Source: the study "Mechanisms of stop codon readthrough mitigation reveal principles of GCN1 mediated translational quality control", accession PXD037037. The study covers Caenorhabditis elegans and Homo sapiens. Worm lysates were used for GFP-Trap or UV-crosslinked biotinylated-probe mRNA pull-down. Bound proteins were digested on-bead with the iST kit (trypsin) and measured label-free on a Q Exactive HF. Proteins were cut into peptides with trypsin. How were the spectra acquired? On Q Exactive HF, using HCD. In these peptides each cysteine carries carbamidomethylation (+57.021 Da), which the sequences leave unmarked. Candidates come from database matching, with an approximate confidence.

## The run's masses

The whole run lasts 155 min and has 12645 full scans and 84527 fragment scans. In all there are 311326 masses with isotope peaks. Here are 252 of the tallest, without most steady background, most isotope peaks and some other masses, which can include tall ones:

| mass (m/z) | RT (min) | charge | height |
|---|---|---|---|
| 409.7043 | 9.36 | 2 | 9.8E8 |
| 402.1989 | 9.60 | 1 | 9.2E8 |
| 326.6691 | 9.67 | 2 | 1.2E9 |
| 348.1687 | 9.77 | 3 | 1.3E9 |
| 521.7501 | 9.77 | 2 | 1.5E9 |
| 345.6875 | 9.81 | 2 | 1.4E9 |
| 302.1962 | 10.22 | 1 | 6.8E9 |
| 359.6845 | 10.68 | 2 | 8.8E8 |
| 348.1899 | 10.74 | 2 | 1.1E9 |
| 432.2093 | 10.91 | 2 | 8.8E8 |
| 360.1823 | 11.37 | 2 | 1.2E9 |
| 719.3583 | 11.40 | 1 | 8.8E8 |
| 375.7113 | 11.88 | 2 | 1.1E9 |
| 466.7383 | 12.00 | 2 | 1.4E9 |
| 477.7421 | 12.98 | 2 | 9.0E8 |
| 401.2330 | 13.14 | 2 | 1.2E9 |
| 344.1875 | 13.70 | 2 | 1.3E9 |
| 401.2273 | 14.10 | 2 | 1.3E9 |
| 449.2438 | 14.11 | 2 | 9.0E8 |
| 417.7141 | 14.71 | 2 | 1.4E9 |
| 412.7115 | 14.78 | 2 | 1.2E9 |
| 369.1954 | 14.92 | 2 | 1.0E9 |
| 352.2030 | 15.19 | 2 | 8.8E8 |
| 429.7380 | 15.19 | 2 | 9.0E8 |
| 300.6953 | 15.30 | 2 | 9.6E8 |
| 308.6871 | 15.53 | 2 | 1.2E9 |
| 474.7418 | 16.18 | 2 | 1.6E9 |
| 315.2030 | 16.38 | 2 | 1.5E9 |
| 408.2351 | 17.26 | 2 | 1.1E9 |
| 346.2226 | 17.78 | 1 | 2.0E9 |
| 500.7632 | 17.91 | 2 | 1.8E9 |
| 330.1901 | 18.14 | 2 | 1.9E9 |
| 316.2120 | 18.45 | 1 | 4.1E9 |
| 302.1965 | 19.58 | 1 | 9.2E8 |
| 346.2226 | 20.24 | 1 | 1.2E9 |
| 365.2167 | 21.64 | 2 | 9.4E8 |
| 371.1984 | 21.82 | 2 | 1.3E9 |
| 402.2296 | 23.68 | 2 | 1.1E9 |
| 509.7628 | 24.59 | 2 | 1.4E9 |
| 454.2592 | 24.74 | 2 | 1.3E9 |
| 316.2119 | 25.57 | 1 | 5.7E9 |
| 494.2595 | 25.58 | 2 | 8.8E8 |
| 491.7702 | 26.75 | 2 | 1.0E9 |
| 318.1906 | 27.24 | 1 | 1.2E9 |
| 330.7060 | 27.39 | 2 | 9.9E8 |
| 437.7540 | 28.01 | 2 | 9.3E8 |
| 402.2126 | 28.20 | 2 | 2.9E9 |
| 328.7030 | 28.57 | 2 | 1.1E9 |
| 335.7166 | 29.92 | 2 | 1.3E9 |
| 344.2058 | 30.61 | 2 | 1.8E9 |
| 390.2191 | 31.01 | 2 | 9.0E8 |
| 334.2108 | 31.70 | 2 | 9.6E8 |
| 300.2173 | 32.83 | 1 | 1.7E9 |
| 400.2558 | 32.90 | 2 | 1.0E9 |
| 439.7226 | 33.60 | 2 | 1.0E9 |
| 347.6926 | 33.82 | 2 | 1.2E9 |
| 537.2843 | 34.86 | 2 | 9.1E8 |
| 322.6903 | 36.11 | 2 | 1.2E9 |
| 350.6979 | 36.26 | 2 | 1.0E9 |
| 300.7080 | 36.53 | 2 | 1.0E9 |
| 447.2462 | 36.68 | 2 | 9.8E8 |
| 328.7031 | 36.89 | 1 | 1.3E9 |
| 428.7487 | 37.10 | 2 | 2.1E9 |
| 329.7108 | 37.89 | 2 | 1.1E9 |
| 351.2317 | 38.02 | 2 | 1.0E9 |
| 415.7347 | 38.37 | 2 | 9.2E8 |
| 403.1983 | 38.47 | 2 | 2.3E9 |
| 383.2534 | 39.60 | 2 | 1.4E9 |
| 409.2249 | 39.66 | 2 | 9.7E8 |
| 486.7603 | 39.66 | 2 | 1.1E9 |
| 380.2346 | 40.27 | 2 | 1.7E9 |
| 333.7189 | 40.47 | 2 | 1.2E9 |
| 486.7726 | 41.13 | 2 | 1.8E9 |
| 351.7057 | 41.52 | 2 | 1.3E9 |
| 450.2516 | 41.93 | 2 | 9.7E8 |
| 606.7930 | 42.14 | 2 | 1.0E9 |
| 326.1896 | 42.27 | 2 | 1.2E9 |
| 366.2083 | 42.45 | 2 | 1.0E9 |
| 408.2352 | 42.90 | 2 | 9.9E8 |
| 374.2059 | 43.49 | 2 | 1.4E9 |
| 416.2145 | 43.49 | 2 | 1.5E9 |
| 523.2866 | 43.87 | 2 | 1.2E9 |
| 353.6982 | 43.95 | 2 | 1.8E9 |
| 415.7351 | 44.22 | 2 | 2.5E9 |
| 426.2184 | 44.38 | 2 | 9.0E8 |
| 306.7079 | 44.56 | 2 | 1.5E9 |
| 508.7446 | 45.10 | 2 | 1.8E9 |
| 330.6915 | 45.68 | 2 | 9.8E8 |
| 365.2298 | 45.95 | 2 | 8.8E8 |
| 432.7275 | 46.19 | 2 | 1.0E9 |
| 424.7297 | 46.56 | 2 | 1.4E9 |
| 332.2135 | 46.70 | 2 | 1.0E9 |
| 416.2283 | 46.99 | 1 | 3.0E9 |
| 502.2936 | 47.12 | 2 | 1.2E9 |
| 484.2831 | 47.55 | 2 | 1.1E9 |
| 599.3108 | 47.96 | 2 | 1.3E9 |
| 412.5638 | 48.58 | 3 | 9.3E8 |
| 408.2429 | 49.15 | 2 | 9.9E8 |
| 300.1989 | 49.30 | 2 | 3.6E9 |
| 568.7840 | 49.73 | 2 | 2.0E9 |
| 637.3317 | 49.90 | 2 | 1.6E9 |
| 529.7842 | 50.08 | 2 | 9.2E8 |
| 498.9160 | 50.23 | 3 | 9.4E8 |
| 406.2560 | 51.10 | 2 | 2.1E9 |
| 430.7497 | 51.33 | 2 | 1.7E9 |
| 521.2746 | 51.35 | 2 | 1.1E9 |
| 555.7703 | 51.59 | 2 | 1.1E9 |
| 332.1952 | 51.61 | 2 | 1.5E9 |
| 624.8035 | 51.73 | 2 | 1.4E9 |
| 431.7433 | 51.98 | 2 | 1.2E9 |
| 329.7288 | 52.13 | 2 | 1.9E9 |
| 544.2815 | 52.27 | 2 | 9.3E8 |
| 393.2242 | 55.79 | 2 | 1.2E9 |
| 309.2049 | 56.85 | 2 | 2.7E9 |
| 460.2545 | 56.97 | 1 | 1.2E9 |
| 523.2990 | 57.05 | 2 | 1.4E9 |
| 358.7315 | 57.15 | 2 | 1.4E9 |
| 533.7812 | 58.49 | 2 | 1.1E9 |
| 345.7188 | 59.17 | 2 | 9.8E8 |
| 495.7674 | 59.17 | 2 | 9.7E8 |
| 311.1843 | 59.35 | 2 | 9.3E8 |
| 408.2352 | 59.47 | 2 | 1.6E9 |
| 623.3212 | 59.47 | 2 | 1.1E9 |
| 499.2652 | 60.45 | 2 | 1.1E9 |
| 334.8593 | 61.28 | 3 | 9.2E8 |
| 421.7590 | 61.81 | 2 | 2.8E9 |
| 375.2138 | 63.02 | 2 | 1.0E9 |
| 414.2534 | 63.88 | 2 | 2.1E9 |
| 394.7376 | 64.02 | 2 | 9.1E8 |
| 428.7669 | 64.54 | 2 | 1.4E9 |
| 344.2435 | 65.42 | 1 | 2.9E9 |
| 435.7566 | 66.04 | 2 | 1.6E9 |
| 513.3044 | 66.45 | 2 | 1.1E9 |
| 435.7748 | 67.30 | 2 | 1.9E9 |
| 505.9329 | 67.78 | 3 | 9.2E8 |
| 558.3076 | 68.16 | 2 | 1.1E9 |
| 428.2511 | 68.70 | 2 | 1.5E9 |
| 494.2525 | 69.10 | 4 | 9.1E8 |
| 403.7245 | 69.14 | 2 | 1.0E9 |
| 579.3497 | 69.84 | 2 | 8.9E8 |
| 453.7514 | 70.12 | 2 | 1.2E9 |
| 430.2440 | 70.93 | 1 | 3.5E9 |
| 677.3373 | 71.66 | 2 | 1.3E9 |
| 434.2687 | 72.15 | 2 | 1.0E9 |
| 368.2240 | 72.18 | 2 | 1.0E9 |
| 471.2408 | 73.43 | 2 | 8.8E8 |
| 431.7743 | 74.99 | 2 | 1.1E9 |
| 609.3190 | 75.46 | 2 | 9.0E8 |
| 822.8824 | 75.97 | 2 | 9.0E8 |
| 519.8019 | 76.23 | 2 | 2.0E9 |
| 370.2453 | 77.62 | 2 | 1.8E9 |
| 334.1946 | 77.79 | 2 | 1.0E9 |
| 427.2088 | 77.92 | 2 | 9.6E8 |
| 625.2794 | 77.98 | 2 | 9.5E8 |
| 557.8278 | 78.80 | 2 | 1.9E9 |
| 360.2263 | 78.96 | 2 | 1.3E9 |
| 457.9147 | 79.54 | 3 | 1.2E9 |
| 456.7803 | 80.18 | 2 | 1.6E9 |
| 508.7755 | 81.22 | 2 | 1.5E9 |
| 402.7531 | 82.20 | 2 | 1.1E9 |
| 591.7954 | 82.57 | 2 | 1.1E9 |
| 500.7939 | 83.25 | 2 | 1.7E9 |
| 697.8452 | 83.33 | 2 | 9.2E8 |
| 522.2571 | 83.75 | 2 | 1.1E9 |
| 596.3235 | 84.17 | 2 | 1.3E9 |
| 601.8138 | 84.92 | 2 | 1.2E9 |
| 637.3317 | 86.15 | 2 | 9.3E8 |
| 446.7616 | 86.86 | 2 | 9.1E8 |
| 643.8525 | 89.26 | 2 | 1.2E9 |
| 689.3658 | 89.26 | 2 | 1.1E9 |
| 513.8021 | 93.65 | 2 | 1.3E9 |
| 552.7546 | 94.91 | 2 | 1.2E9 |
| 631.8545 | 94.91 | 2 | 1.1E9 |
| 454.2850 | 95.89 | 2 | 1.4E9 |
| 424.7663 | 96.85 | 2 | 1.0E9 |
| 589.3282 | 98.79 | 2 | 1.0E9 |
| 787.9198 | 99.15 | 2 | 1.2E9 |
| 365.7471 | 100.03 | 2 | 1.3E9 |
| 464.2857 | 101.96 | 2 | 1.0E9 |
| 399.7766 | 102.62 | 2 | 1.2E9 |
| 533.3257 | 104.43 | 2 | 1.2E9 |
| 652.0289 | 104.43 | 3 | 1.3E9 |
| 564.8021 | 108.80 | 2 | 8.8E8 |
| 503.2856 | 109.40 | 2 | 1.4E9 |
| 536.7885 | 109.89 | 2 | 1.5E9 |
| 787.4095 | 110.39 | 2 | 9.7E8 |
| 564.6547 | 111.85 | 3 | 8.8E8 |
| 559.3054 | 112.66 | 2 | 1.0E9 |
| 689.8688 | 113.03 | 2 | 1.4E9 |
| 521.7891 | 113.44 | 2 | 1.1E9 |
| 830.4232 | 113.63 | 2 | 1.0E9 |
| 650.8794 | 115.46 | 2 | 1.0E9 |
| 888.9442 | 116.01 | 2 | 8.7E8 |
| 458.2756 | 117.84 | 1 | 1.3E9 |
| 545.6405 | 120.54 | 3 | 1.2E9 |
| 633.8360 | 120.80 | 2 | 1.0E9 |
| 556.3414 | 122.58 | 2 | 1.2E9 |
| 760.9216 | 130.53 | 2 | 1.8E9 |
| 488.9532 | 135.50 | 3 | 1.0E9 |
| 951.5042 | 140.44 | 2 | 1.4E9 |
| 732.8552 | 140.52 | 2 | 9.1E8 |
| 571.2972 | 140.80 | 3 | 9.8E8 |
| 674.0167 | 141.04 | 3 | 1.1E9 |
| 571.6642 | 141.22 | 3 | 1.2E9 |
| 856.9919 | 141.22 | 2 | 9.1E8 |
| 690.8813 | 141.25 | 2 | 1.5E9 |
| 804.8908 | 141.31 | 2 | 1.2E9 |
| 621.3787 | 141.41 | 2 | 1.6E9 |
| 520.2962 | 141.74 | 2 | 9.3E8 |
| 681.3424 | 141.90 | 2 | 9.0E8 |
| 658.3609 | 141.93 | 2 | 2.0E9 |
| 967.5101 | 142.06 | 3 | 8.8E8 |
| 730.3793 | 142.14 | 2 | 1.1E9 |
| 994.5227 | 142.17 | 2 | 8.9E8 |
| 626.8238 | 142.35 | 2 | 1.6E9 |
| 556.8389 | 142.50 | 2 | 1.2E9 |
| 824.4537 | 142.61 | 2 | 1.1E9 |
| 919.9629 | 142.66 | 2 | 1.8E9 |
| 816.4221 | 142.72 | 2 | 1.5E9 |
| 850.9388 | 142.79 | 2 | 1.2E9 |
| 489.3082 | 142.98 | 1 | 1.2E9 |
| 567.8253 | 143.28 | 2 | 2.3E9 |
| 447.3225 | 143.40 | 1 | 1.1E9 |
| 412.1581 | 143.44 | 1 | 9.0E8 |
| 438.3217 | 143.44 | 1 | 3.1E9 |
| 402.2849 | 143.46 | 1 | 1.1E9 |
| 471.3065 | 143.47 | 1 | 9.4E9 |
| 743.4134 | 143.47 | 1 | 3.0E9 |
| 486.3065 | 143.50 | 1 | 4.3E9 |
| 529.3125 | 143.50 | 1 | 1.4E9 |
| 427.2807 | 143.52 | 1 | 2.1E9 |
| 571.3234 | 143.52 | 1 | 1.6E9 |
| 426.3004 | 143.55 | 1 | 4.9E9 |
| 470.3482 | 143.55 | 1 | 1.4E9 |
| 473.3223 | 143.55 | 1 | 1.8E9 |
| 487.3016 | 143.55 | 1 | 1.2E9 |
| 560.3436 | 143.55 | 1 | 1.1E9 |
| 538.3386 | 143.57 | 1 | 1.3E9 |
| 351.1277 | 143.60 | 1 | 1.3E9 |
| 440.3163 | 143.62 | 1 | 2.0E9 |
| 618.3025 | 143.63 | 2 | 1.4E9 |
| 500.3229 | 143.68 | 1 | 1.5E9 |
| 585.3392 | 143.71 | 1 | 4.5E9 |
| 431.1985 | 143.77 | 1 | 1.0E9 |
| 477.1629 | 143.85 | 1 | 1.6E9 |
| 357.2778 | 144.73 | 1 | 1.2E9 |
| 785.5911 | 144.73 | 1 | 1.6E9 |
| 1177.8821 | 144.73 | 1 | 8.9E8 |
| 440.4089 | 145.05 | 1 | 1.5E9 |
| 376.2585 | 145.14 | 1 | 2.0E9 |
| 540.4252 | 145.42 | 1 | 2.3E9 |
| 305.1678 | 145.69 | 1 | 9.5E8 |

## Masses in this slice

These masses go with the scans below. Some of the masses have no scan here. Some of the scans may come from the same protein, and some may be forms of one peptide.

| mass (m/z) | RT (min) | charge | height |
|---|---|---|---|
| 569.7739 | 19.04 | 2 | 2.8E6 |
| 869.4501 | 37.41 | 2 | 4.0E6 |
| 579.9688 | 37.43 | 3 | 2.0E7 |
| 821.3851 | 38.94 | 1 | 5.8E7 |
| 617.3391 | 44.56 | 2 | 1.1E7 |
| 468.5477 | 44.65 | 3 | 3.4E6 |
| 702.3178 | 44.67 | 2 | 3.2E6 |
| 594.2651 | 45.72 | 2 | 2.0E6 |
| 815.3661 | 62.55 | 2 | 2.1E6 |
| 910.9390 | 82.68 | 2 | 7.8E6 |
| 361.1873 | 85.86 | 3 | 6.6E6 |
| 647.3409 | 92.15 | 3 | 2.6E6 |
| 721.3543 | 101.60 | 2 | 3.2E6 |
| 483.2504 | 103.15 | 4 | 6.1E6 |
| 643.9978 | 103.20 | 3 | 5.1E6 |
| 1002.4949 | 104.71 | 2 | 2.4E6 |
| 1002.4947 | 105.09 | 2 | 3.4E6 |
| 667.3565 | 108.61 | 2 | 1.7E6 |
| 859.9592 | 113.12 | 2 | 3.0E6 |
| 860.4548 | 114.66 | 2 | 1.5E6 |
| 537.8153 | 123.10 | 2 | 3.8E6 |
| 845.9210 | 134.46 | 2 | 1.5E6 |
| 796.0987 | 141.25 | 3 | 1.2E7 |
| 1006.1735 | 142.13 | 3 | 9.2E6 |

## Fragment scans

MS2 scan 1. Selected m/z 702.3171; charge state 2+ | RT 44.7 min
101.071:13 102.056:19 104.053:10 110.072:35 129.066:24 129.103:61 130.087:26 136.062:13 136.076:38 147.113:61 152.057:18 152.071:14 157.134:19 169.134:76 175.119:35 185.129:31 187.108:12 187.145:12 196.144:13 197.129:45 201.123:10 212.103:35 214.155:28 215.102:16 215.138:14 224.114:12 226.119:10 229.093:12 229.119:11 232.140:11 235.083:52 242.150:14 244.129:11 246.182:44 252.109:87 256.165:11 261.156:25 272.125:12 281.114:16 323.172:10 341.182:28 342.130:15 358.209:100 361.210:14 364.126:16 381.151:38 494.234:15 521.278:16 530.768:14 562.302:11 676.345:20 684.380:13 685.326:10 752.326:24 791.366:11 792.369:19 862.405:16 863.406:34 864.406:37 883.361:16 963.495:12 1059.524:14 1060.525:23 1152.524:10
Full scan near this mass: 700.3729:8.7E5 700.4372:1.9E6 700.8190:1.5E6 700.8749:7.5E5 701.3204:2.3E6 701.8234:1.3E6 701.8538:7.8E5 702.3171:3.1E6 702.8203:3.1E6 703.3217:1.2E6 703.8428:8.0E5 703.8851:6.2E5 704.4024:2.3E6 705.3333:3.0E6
Assigned peaks: 102.056 immonium E, 104.053 immonium M, 110.072 immonium H, 129.103 y1-H2O+, 130.087 y1-NH3+, 136.076 immonium Y, 147.113 y1+, 212.103 internal PN, 224.114 a2+, 235.083 b2-NH3+, 244.129 y2-NH3+, 252.109 b2+, 261.156 y2+, 341.182 y3-NH3+, 358.209 y3+, 364.126 b3-NH3+, 381.151 b3+, 494.234 b4+, 752.326 b6+, 883.361 b7+, 1152.524 y9+
Sequence: NHEIEEMYPNK, 0.99

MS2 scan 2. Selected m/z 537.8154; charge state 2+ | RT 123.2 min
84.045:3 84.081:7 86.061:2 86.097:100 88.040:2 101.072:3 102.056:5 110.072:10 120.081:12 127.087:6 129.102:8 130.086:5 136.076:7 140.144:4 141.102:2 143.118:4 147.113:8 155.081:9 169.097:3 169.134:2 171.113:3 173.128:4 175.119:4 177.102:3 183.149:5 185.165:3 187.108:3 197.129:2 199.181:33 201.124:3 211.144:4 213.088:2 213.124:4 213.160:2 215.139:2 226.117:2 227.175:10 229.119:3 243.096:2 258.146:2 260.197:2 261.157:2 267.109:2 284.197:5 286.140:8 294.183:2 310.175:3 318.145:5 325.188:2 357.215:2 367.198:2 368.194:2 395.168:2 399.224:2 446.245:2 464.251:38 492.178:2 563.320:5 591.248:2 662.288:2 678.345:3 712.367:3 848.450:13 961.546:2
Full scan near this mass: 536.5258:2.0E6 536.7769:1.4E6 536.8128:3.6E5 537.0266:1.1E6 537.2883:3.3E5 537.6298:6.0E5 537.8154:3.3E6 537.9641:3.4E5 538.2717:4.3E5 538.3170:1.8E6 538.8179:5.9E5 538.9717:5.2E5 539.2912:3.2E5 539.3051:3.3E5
Assigned peaks: 84.045 immonium E-H2O, 84.081 immonium K-NH3, 86.097 immonium L/I, 102.056 immonium E, 129.102 y1-H2O+, 130.086 y1-NH3+, 143.118 internal LG-CO, 147.113 y1+, 171.113 internal LG, 199.181 a2+, 227.175 b2+, 260.197 y2+, 284.197 b3+, 678.345 y6+, 848.450 y8+, 961.546 y9+
Sequence: LLGLAAM(ox)ELK, 0.65

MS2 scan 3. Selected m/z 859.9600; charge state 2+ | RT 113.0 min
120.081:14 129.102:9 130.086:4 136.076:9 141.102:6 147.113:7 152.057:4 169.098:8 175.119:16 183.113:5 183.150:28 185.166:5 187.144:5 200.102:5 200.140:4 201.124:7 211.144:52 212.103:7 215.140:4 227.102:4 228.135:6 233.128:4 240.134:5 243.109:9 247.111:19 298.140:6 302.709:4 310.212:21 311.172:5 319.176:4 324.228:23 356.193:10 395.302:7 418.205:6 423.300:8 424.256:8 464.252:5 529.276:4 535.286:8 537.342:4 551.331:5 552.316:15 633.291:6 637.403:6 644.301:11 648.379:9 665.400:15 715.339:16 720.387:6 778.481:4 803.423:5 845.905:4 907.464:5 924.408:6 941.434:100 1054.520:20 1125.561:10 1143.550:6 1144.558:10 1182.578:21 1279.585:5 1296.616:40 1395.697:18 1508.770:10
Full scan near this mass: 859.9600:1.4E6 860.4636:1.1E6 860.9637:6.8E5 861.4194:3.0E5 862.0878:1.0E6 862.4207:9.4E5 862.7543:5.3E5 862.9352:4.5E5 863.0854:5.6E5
Assigned peaks: 141.102 internal AP-CO, 169.098 internal AP, 175.119 y1+, 183.150 a2+, 211.144 b2+, 227.102 internal PE, 243.109 internal NGA, 298.140 internal PEA, 310.212 internal PLV, 324.228 b3+, 356.193 internal NGAI, 395.302 a4+, 418.205 y3+, 423.300 b4+, 424.256 internal PLVN, 537.342 b5+, 552.316 internal PLVNGA, 637.403 a7+, 644.301 y5+, 648.379 b7-NH3+, 665.400 b7+, 715.339 y6+, 778.481 b8+, 803.423 y15++, 924.408 y8-NH3+, 941.434 y8+, 1054.520 y9+, 1125.561 y10+, 1182.578 y11+, 1279.585 y12-NH3+, 1296.616 y12+, 1395.697 y13+, 1508.770 y14+
Sequence: IPLVNGAIPEAPENER, 0.99

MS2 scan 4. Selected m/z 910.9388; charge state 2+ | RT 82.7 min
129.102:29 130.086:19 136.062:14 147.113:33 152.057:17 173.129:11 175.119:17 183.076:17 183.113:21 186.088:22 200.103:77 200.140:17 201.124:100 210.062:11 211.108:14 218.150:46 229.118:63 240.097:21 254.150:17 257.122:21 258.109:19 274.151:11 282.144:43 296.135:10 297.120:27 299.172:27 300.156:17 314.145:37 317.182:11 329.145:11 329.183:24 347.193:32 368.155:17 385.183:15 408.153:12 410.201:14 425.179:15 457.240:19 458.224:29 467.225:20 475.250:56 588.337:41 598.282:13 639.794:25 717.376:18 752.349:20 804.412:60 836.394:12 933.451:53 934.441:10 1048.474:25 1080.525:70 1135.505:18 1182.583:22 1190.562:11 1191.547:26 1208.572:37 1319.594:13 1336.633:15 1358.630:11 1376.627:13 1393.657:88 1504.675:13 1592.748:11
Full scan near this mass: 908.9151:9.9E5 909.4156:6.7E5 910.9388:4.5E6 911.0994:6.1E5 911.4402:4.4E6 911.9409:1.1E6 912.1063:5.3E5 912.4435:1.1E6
Assigned peaks: 129.102 y1-H2O+, 130.086 y1-NH3+, 147.113 y1+, 186.088 internal QG, 200.103 internal AQ, 200.140 y2-H2O+, 201.124 a2+, 211.108 b2-H2O+, 218.150 y2+, 229.118 b2+, 240.097 internal QE-H2O, 257.122 internal QQ, 258.109 internal QE, 282.144 b3-H2O+, 299.172 internal VAQ, 300.156 b3+, 314.145 internal QGQ, 329.145 internal QEA, 329.183 y3-H2O+, 347.193 y3+, 385.183 internal AQGQ, 410.201 b4-H2O+, 457.240 y4-H2O+, 458.224 y4-NH3+, 467.225 y8++, 475.250 y4+, 588.337 y5+, 717.376 y6+, 752.349 y13-H2O++, 804.412 y7+, 933.451 y8+, 1080.525 y9+, 1190.562 y10-H2O+, 1191.547 y10-NH3+, 1208.572 y10+, 1319.594 y11-NH3+, 1336.633 y11+, 1376.627 y12-NH3+, 1393.657 y12+, 1504.675 y13-NH3+, 1592.748 y14+
Sequence: EVAQGQQFESEIQEAK, 0.99

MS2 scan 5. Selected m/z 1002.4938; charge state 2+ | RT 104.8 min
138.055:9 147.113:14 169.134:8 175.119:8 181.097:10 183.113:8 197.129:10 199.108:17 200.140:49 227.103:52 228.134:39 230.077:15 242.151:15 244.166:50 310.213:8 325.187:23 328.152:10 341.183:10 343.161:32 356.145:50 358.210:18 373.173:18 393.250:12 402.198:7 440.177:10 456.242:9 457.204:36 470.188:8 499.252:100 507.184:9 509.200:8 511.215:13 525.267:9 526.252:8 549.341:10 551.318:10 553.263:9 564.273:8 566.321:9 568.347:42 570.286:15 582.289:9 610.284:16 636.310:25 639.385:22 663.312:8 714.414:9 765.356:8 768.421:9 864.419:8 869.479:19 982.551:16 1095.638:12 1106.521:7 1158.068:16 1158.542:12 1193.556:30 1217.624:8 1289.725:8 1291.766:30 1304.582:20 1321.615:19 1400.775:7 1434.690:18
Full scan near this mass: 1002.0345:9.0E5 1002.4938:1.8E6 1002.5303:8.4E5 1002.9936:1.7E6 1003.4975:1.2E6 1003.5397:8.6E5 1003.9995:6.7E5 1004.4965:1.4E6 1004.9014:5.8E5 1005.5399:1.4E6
Assigned peaks: 200.140 a2+, 228.134 b2+, 343.161 internal IND, 402.198 y4+, 440.177 b4-NH3+, 456.242 internal INDL, 457.204 b4+, 499.252 y5+, 553.263 b5-NH3+, 570.286 b5+, 636.310 y6+, 765.356 y7+, 864.419 y8+, 1106.521 y10+, 1193.556 y11+, 1304.582 y12-NH3+, 1321.615 y12+, 1434.690 y13+
Sequence: NINDLLQSNQVEHPPSAQ, 0.98

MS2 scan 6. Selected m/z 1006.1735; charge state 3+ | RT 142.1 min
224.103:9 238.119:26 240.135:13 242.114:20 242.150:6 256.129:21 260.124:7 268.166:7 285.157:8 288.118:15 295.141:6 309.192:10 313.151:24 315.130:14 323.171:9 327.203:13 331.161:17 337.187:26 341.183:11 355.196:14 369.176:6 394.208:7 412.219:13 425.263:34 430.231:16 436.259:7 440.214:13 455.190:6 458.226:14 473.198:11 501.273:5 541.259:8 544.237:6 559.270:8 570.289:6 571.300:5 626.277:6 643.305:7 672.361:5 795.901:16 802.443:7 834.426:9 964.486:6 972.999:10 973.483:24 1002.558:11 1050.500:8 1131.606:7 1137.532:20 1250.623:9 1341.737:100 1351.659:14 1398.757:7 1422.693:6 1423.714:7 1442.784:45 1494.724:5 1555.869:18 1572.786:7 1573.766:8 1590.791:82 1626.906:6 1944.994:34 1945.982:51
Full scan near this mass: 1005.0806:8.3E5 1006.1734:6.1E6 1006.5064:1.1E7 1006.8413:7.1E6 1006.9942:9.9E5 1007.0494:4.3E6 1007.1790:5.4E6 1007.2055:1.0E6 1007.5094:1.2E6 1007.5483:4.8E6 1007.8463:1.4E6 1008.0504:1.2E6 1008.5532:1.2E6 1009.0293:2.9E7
Assigned peaks: 238.119 internal PAS-H2O, 240.135 internal PAA, 242.114 b3-H2O+, 242.150 internal AVA, 256.129 internal PAS, 260.124 b3+, 268.166 internal AVP, 285.157 internal NAV, 288.118 internal SAE, 313.151 b4-H2O+, 315.130 internal AEN, 331.161 b4+, 341.183 internal PAAT, 355.196 internal VPAS, 412.219 b5-H2O+, 425.263 y3+, 430.231 b5+, 501.273 b6+, 570.289 b7-H2O+, 795.901 y14++, 834.426 y6+, 964.486 y18-NH3++, 972.999 y18++, 1050.500 y8+, 1137.532 y9+, 1250.623 y10+, 1351.659 y11+, 1422.693 y12+, 1572.786 y14-H2O+, 1573.766 y14-NH3+, 1590.791 y14+, 1944.994 y18+, 1945.982 y18+ isotope
Sequence: ASTAVASAENAVPASVPAATLSSEFFDHIR, 0.90

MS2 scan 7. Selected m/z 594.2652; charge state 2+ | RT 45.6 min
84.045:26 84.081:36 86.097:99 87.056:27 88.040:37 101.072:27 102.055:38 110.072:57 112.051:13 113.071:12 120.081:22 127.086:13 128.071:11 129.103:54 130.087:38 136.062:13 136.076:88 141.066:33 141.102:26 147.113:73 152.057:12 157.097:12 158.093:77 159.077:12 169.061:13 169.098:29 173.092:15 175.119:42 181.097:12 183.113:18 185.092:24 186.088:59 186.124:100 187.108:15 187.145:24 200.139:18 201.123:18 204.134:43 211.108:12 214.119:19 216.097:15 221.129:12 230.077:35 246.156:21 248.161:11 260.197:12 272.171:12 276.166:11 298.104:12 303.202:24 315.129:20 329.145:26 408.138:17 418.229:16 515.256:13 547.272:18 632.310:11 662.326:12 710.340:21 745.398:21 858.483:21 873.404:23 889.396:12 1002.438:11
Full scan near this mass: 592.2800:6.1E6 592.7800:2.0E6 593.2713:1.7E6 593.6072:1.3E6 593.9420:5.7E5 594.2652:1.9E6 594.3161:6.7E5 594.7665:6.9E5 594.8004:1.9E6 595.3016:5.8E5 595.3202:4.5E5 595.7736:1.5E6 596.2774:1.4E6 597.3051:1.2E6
Assigned peaks: 84.045 immonium E-H2O, 84.081 immonium K-NH3, 87.056 a1+, 88.040 immonium D, 102.055 immonium E, 129.103 y1-H2O+, 130.087 y1-NH3+, 136.076 immonium Y, 147.113 y1+, 158.093 a2+, 169.061 b2-NH3+, 186.088 b2+, 186.124 y2-H2O+, 187.108 y2-NH3+, 204.134 y2+, 298.104 b3-NH3+, 303.202 y3+, 315.129 b3+, 408.138 internal YED, 418.229 y4+, 547.272 y5+, 710.340 y6+, 873.404 y7+, 1002.438 y8+
Sequence: NAEYYEDVGK, 0.99

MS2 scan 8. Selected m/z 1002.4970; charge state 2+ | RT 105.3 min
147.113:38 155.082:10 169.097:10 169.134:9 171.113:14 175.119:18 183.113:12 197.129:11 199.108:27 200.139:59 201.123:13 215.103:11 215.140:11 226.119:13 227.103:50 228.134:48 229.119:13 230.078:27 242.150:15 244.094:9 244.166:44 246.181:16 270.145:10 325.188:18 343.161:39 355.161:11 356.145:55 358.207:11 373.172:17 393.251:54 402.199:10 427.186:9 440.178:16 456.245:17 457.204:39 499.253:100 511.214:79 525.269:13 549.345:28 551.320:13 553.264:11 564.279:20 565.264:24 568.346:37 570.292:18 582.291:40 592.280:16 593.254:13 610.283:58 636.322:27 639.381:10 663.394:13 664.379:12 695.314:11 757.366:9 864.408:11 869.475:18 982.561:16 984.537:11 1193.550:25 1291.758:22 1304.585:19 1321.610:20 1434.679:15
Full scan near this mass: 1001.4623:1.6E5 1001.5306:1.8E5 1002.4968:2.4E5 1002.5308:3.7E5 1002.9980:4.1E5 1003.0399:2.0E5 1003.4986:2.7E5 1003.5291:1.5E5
The same precursor as scan 5. Recurring here: scan 5's b5+, y4+, y5+, y6+, y8+, y11+, y12+ and y13+.
Assigned peaks: 200.139 a2+, 228.134 b2+, 343.161 internal IND, 402.199 y4+, 440.178 b4-NH3+, 456.245 internal INDL, 457.204 b4+, 499.253 y5+, 553.264 b5-NH3+, 570.292 b5+, 636.322 y6+, 864.408 y8+, 1193.550 y11+, 1304.585 y12-NH3+, 1321.610 y12+, 1434.679 y13+
Sequence: NINDLLQSNQVEHPPSAQ, 0.98

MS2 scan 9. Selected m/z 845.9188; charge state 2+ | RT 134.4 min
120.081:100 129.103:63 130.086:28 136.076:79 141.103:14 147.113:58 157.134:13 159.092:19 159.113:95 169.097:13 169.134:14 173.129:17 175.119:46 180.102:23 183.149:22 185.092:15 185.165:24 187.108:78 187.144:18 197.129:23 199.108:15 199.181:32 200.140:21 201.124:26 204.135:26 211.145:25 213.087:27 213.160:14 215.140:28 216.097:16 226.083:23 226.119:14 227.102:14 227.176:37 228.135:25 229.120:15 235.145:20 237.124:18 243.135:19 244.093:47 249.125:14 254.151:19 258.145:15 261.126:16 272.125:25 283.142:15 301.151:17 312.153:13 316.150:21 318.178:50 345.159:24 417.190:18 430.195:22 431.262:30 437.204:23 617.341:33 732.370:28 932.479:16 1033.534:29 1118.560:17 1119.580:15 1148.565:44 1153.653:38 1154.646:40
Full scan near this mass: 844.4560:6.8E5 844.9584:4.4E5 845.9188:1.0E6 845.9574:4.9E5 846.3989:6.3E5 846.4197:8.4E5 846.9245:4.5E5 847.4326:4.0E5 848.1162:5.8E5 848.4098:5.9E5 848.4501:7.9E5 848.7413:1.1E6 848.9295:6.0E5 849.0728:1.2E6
Assigned peaks: 129.103 y1-H2O+, 130.086 y1-NH3+, 147.113 y1+, 159.092 immonium W, 159.113 a2+, 169.097 b2-H2O+, 187.108 b2+, 204.135 y2+, 301.151 y3-NH3+, 316.150 b3+, 318.178 y3+, 430.195 b4+, 431.262 y4+, 617.341 y5+, 732.370 y6+, 932.479 y8+, 1033.534 y9+, 1148.565 y10+
Sequence: SVENIDTSIDWLNGK, 0.99

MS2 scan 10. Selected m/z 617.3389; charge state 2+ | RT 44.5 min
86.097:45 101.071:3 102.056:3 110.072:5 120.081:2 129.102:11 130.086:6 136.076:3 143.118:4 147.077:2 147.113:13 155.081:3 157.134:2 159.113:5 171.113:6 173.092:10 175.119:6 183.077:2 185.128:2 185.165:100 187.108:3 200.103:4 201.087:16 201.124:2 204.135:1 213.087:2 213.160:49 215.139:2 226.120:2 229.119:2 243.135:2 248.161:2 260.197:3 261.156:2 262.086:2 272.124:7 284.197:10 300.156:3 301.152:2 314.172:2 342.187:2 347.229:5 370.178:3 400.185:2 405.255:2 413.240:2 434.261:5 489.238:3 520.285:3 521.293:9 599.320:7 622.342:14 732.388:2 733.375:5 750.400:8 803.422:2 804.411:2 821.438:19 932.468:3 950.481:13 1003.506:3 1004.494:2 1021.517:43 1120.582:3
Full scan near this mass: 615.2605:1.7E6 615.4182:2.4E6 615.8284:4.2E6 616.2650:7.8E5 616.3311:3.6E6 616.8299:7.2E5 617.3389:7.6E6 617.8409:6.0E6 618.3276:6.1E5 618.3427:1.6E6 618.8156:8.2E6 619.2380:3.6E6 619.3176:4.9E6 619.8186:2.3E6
Assigned peaks: 86.097 immonium L/I, 101.071 immonium Q, 102.056 immonium E, 129.102 y1-H2O+, 130.086 y1-NH3+, 143.118 internal VA-CO, 147.113 y1+, 171.113 internal VA, 173.092 internal AE-CO, 183.077 internal AE-H2O, 185.165 a2+, 200.103 internal AQ, 201.087 internal AE, 201.124 internal SL, 213.160 b2+, 260.197 y2+, 272.124 internal AEA, 284.197 b3+, 300.156 internal VAE, 301.152 internal AQT, 347.229 y3+, 400.185 internal AEAQ, 413.240 b4+, 434.261 y4+, 521.293 y5+, 622.342 y6+, 732.388 y7-H2O+, 733.375 y7-NH3+, 750.400 y7+, 803.422 y8-H2O+, 804.411 y8-NH3+, 821.438 y8+, 932.468 y9-H2O+, 950.481 y9+, 1003.506 y10-H2O+, 1004.494 y10-NH3+, 1021.517 y10+, 1120.582 y11+
Sequence: LVAEAQTSSSLK, 0.99

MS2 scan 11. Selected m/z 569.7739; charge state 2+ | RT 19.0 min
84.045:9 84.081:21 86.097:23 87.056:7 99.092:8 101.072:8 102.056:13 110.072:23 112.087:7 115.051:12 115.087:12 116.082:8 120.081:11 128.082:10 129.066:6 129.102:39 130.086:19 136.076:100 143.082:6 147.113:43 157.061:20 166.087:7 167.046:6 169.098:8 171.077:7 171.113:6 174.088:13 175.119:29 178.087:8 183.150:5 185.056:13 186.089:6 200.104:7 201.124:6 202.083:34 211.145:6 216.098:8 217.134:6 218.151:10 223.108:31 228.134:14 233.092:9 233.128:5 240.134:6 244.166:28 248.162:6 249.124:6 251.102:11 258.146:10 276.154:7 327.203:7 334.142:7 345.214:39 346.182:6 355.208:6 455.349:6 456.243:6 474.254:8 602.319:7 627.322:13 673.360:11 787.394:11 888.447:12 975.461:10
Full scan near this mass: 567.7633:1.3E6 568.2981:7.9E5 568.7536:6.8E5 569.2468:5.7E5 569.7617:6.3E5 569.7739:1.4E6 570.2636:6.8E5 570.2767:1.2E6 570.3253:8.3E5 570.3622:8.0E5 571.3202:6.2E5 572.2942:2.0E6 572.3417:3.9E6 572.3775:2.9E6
Assigned peaks: 84.045 immonium E-H2O, 84.081 immonium K-NH3, 87.056 immonium N, 101.072 immonium Q, 102.056 immonium E, 129.102 y1-H2O+, 130.086 y1-NH3+, 136.076 immonium Y, 147.113 y1+, 223.108 a2+, 233.092 b2-H2O+, 248.162 y2+, 251.102 b2+, 327.203 y3-H2O+, 334.142 b3-H2O+, 345.214 y3+, 456.243 y4-H2O+, 474.254 y4+, 602.319 y5+, 673.360 y6+, 787.394 y7+, 888.447 y8+, 975.461 y9+
Sequence: YSTNAQEPTK, 0.99

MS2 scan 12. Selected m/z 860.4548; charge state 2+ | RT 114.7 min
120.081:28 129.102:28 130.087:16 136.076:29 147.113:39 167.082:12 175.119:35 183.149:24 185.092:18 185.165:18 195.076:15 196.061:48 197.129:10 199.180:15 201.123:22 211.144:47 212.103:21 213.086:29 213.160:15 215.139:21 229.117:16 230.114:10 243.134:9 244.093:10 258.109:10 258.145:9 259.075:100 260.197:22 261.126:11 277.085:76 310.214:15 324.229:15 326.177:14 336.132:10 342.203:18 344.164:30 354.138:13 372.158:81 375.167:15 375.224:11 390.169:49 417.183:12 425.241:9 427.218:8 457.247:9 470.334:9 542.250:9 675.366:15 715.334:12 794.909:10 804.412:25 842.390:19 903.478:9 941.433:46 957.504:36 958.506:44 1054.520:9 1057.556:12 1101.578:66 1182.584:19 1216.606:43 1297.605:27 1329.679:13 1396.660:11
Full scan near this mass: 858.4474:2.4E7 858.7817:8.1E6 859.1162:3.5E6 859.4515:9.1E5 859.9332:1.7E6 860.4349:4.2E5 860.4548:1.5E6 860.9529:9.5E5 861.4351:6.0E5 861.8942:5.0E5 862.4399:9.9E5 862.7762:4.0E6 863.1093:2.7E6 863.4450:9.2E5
Compared with scan 3, the neutral mass is about 0.99 Da heavier. Recurring here: that scan's b2+, b3+, y1+, y6+, y8+, y9+ and y11+. Moved by the same mass: scan 3's y12+ to 1297.605, y13+ to 1396.660.
Assigned peaks: 175.119 y1+, 183.149 a2+, 211.144 b2+, 324.229 b3+, 715.334 y6+, 794.909 y15-H2O++, 941.433 y8+, 1054.520 y9+, 1182.584 y11+, 1297.605 y12+, 1396.660 y13+
Sequence: IPLVN(deam)GAIPEAPENER, 0.99

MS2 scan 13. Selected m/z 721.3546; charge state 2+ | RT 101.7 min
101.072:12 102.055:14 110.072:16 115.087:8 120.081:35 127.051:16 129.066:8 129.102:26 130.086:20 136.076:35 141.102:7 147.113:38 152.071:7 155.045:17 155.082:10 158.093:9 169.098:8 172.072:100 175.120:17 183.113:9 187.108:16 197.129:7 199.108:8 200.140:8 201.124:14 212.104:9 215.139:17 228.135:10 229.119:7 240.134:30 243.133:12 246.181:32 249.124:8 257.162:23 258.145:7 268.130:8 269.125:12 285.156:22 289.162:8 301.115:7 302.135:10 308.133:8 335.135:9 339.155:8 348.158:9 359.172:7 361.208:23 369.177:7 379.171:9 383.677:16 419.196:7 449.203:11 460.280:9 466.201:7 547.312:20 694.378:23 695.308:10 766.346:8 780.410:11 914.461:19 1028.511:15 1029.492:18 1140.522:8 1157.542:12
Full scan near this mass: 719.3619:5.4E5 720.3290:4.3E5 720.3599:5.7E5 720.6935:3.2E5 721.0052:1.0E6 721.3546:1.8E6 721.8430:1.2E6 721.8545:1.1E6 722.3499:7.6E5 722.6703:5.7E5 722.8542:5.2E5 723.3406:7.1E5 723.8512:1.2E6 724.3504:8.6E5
Assigned peaks: 102.055 immonium E, 120.081 immonium F, 129.102 y1-H2O+, 130.086 y1-NH3+, 136.076 immonium Y, 147.113 y1+, 155.045 b2-NH3+, 169.098 internal SV-H2O, 172.072 b2+, 187.108 internal SV, 200.140 internal NI-CO, 215.139 internal IE-CO, 228.135 internal NI, 243.133 internal IE, 246.181 y2+, 257.162 a3+, 268.130 b3-NH3+, 285.156 b3+, 301.115 internal ENG, 302.135 internal SVD, 335.135 internal NGY, 361.208 y3+, 449.203 internal FSVD, 460.280 y4+, 547.312 y5+, 694.378 y6+, 914.461 y8+, 1028.511 y9+, 1140.522 y10-NH3+, 1157.542 y10+
Sequence: GNIENGYFSVDVK, 0.99

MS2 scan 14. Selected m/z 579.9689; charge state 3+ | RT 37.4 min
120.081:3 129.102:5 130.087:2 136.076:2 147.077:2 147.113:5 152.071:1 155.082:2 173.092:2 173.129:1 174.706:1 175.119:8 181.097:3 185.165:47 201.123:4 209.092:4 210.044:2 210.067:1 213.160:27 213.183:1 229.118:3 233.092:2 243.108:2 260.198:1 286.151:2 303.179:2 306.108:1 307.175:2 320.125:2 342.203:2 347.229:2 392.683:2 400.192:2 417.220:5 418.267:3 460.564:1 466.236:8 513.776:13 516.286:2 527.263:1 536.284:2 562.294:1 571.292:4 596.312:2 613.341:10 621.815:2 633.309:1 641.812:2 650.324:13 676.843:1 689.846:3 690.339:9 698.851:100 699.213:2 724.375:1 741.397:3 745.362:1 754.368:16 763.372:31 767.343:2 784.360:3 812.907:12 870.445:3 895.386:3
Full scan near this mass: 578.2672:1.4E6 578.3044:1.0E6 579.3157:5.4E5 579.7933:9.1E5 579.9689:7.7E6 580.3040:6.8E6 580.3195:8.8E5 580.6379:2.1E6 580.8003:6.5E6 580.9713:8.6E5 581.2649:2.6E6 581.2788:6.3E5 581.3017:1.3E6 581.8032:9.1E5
Assigned peaks: 155.082 internal PG, 175.119 y1+, 185.165 a2+, 201.123 internal VE-CO, 213.160 b2+, 229.118 internal VE, 243.108 internal NQ, 286.151 y2-NH3+, 303.179 y2+, 307.175 y5++, 342.203 b3+, 400.192 y3-NH3+, 417.220 y3+, 466.236 y12+++, 513.776 y8++, 516.286 y4+, 571.292 y9++, 596.312 y5-NH3+, 613.341 y5+, 621.815 y10++, 641.812 y11-NH3++, 650.324 y11++, 689.846 y12-H2O++, 690.339 y12-NH3++, 698.851 y12++, 724.375 y6-NH3+, 741.397 y6+, 754.368 y13-H2O++, 763.372 y13++, 812.907 y14++, 870.445 y7+
Sequence: IVEPGTDREQPVNQR, 0.99

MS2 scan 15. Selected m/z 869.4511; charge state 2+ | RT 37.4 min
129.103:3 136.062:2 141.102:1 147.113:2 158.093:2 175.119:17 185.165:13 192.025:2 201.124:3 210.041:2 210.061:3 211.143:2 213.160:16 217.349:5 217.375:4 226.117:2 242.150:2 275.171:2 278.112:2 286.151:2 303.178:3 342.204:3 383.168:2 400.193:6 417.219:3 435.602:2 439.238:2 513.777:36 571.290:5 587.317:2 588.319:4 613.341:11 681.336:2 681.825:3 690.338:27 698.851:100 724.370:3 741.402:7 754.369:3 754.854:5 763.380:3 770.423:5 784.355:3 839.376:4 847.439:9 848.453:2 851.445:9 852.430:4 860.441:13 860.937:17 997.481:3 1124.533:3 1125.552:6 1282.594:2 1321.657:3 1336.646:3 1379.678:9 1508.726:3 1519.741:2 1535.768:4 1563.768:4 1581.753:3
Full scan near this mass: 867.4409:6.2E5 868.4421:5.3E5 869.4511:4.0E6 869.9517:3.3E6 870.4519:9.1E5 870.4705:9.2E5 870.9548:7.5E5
Same neutral mass as scan 14, at another charge and at about the same time. The peaks in common include scan 14's y2+, y3+, y5+, y6+, y8++, y9++, y12++ and y13++.
Assigned peaks: 158.093 y1-NH3+, 175.119 y1+, 185.165 a2+, 213.160 b2+, 226.117 internal QP, 286.151 y2-NH3+, 303.178 y2+, 342.204 b3+, 400.193 y3-NH3+, 417.219 y3+, 513.777 y8++, 571.290 y9++, 613.341 y5+, 690.338 y12-NH3++, 698.851 y12++, 724.370 y6-NH3+, 741.402 y6+, 754.369 y13-H2O++, 754.854 y13-NH3++, 763.380 y13++, 852.430 y7-H2O+, 860.441 precursor-H2O++, 860.937 precursor-NH3++, 997.481 b9+, 1124.533 y9-NH3+, 1125.552 b10+, 1321.657 b12+, 1379.678 y12-NH3+, 1508.726 y13-NH3+, 1563.768 b14+
Sequence: IVEPGTDREQPVNQR, 0.99

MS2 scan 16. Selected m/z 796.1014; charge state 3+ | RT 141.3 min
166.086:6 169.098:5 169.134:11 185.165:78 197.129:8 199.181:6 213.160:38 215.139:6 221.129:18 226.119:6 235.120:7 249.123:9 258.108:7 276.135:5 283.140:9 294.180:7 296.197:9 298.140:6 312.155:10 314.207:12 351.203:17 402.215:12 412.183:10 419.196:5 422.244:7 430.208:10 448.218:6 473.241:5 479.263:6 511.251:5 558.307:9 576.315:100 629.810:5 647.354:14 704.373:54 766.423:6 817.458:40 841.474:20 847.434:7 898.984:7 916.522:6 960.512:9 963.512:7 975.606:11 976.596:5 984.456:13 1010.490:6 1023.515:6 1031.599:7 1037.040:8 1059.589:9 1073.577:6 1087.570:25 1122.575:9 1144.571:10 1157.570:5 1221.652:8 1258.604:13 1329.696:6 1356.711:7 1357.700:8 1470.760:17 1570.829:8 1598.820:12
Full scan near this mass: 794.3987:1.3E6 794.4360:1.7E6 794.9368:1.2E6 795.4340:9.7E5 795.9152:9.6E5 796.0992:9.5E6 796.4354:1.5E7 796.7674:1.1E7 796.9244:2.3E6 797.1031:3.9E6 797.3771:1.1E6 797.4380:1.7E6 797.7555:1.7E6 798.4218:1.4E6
Assigned peaks: 169.098 internal PA, 169.134 internal VP-CO, 185.165 a2+, 197.129 internal VP, 213.160 b2+, 215.139 internal IT, 221.129 internal TF-CO, 226.119 internal GAP, 249.123 internal TF, 276.135 internal AGF, 283.140 internal GAPG, 294.180 y2+, 296.197 b3-H2O+, 298.140 internal PAE, 314.207 b3+, 351.203 y3+, 412.183 internal PAEN, 422.244 y4+, 430.208 internal PGAGF, 479.263 y5+, 511.251 internal PAENV, 576.315 y6+, 647.354 y7+, 704.373 y8+, 817.458 y9+, 841.474 y17++, 898.984 y18++, 916.522 y10+, 960.512 b8+, 963.512 y19++, 1037.040 y20++, 1059.589 b9+, 1087.570 y21++, 1356.711 b12+, 1470.760 b13+
Sequence: VITFEDVRVPAENVLGAPGAGFK, 0.99

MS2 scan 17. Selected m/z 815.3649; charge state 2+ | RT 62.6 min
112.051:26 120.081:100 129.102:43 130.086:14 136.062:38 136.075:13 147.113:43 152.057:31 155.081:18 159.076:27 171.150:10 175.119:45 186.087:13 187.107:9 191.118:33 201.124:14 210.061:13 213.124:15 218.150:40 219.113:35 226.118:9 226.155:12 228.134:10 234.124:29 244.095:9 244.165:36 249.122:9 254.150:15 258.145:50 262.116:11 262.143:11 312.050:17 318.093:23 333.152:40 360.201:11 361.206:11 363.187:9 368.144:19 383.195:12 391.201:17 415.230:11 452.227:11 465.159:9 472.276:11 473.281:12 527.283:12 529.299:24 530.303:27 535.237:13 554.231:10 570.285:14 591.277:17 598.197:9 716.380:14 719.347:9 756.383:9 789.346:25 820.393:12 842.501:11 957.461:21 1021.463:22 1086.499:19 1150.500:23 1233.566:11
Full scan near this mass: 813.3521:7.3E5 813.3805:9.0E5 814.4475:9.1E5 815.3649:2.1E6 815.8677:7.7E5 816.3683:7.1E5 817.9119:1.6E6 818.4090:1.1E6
Assigned peaks: 120.081 immonium F, 129.102 y1-H2O+, 130.086 y1-NH3+, 147.113 y1+, 191.118 a2+, 219.113 b2+, 226.155 y2-H2O+, 244.165 y2+, 333.152 b3+, 391.201 y3+, 527.283 y5-CH4SO+, 591.277 y5+, 719.347 y6+, 820.393 y7+, 957.461 y9-CH4SO+, 1021.463 y9+, 1150.500 y10+
Sequence: FANFESNTQAEM(ox)PK, 0.99

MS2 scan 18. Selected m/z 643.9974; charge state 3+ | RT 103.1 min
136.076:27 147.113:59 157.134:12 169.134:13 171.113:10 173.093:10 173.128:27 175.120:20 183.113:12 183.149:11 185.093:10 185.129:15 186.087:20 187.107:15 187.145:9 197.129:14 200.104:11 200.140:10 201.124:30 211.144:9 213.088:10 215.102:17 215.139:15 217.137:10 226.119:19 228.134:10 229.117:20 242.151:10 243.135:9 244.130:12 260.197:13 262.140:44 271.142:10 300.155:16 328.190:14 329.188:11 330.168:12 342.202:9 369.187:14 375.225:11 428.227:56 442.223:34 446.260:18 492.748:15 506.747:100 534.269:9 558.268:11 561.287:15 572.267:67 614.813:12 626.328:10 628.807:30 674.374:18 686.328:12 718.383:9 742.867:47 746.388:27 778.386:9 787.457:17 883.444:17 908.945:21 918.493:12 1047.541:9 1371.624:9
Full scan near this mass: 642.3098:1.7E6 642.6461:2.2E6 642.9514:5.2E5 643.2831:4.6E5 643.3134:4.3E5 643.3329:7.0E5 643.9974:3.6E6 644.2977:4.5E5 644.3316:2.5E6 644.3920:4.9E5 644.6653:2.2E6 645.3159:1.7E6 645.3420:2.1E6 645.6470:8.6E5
Assigned peaks: 136.076 immonium Y, 147.113 y1+, 157.134 internal AI-CO, 173.128 a2+, 183.113 b2-H2O+, 185.129 internal AI, 201.124 b2+, 229.117 internal LD, 244.130 y2-H2O+, 262.140 y2+, 300.155 internal LDA, 330.168 b3+, 342.202 internal LLD, 375.225 y3+, 442.223 b7++, 446.260 y4+, 506.747 b8++, 561.287 y5+, 572.267 b9++, 628.807 b10++, 674.374 y6+, 742.867 b12++, 746.388 b6+, 778.386 b13++, 787.457 y7+, 883.444 b7+, 908.945 y15++, 918.493 y8+, 1047.541 y9+
Sequence: ISERPYHEMLLDAIDK, 0.99

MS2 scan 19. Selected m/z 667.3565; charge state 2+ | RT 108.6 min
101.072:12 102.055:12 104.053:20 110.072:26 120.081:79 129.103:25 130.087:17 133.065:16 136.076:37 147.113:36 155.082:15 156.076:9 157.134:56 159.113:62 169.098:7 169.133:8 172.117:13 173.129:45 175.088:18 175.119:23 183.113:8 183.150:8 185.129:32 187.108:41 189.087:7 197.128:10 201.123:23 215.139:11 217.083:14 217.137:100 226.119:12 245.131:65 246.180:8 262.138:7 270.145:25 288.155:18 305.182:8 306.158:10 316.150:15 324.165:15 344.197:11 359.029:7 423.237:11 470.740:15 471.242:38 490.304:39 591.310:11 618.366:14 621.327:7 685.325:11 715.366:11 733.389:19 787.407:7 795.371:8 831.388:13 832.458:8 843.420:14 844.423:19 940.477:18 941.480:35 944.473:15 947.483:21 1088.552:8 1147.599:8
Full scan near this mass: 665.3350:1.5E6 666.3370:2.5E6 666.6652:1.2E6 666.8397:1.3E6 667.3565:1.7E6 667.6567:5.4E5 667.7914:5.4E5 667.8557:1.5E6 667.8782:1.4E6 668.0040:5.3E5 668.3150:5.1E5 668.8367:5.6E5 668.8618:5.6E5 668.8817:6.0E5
Assigned peaks: 120.081 immonium F, 129.103 y1-H2O+, 130.087 y1-NH3+, 147.113 y1+, 159.113 a2+, 169.098 b2-H2O+, 187.108 b2+, 226.119 internal GAP, 246.180 y2+, 270.145 b3-H2O+, 288.155 b3+, 316.150 internal TVD, 344.197 internal PFV, 490.304 y4+, 618.366 y6+, 733.389 y7+, 832.458 y8+, 947.483 y9+, 1147.599 y11+
Sequence: SVTVDVDGAPFVK, 0.99

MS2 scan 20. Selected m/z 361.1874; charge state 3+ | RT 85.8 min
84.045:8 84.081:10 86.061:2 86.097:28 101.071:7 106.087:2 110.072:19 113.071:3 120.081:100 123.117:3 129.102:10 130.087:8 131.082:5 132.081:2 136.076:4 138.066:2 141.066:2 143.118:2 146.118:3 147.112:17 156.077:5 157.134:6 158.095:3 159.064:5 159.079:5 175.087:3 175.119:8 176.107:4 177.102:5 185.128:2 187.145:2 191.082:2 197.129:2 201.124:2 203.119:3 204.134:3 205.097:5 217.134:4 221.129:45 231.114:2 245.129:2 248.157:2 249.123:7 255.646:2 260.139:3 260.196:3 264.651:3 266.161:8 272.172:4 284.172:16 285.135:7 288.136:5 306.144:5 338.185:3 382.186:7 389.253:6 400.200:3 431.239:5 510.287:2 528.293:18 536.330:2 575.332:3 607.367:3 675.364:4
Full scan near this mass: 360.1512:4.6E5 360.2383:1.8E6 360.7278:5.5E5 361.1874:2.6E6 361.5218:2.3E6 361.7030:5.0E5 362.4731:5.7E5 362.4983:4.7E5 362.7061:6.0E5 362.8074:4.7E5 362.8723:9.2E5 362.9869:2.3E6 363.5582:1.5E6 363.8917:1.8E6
Assigned peaks: 84.081 immonium K-NH3, 110.072 immonium H, 120.081 immonium F, 129.102 y1-H2O+, 130.087 y1-NH3+, 147.112 y1+, 177.102 internal FG-CO, 205.097 internal FG, 217.134 internal FP-CO, 221.129 a2+, 231.114 b2-H2O+, 245.129 internal FP, 249.123 b2+, 264.651 y4++, 266.161 y2-H2O+, 284.172 y2+, 285.135 internal FH, 288.136 b3-H2O+, 306.144 b3+, 338.185 y5++, 382.186 internal PFH, 431.239 y3+, 528.293 y4+, 675.364 y5+
Sequence: TFGTFPFHK, 0.99

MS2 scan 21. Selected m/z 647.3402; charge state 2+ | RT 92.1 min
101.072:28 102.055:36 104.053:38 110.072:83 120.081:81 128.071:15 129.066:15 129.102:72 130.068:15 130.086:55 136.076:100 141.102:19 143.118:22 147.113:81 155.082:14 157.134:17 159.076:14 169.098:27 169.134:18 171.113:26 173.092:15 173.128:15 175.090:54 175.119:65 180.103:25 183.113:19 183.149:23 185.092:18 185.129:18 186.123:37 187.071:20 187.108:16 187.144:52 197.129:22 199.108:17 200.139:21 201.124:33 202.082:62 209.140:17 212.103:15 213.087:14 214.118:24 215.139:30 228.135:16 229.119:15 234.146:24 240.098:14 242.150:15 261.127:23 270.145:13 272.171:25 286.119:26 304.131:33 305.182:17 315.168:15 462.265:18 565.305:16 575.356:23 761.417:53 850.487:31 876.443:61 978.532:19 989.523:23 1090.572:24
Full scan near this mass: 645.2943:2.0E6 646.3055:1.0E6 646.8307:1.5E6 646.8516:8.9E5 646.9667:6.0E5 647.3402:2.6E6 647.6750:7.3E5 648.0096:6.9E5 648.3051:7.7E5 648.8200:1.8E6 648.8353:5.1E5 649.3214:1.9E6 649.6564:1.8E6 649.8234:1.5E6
Assigned peaks: 102.055 immonium E, 104.053 immonium M, 175.090 a2+, 175.119 y1+, 286.119 b3-H2O+, 304.131 b3+, 462.265 y4+, 575.356 y5+, 761.417 y7+, 876.443 y8+, 989.523 y9+, 1090.572 y10+
Sequence: MATLDGELSTVR selected as M+1, 0.90

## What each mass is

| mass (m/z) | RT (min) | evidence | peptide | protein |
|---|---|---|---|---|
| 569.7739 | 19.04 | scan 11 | YSTNAQEPTK | Coiled-coil domain-containing protein 51 (H2KZ70) |
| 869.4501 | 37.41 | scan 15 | IVEPGTDREQPVNQR | acs-14 |
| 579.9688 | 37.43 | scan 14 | IVEPGTDREQPVNQR | acs-14 |
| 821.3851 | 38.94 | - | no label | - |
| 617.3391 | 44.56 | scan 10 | LVAEAQTSSSLK | Transmembrane protein (H2KYZ8) |
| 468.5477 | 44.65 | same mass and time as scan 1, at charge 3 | NHEIEEMYPNK | ntfc-1 |
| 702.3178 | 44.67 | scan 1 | NHEIEEMYPNK | ntfc-1 |
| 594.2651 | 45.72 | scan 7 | NAEYYEDVGK | Phosphoenolpyruvate synthase (Q22649) |
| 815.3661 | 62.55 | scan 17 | FANFESNTQAEM(ox)PK | FMN hydroxy acid dehydrogenase domain-containing protein (B1GRK5) |
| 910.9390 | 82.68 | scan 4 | EVAQGQQFESEIQEAK | F38B2.4 |
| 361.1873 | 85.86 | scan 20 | TFGTFPFHK | lec-12 |
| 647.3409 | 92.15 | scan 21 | MATLDGELSTVR selected as M+1 | FMN hydroxy acid dehydrogenase domain-containing protein (B1GRK5) |
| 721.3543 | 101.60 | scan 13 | GNIENGYFSVDVK | mrpl-39 |
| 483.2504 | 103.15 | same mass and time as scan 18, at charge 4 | ISERPYHEMLLDAIDK | acs-14 |
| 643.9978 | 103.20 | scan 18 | ISERPYHEMLLDAIDK | acs-14 |
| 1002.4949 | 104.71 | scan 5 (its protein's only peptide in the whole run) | NINDLLQSNQVEHPPSAQ | hsb-1 (rests on one peptide) |
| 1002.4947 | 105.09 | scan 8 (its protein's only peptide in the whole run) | NINDLLQSNQVEHPPSAQ | hsb-1 (rests on one peptide) |
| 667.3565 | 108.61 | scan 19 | SVTVDVDGAPFVK | lec-12 |
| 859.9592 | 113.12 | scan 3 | IPLVNGAIPEAPENER | Transmembrane protein (H2KYZ8) |
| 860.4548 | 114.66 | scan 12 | IPLVN(deam)GAIPEAPENER | Transmembrane protein (H2KYZ8) |
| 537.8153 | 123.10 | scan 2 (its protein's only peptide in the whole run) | LLGLAAM(ox)ELK (uncertain) | RASSF7, if the peptide is right (rests on one peptide) |
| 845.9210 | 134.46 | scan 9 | SVENIDTSIDWLNGK | FMN hydroxy acid dehydrogenase domain-containing protein (B1GRK5) |
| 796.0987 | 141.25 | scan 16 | VITFEDVRVPAENVLGAPGAGFK | acdh-10 |
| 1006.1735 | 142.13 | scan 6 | ASTAVASAENAVPASVPAATLSSEFFDHIR | mrpl-39 |

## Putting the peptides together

- Scans 3, 10 and 12: 2 peptides of Transmembrane protein (CELE_F55A12.2, H2KYZ8). These scans cover residues 269-280 and 290-305 of its 307 residues.
- Scans 6 and 13: 2 peptides of Mitochondrial Ribosomal Protein, Large (mrpl-39, Q4W5T0). These scans cover residues 14-43 and 165-177 of its 295 residues.
- Scans 9, 17 and 21: 3 peptides of FMN hydroxy acid dehydrogenase domain-containing protein (CELE_F41E6.5, B1GRK5). These scans cover residues 57-71, 87-98 and 187-200 of its 371 residues.
- Scans 14, 15 and 18: 2 peptides of 4-coumarate--CoA ligase (acs-14, Q19339). These scans cover residues 12-27 and 376-390 of its 544 residues.
- Scans 19 and 20: 2 peptides of Galectin (lec-12, Q5ZR27). These scans cover residues 276-284 and 298-310 of its 340 residues.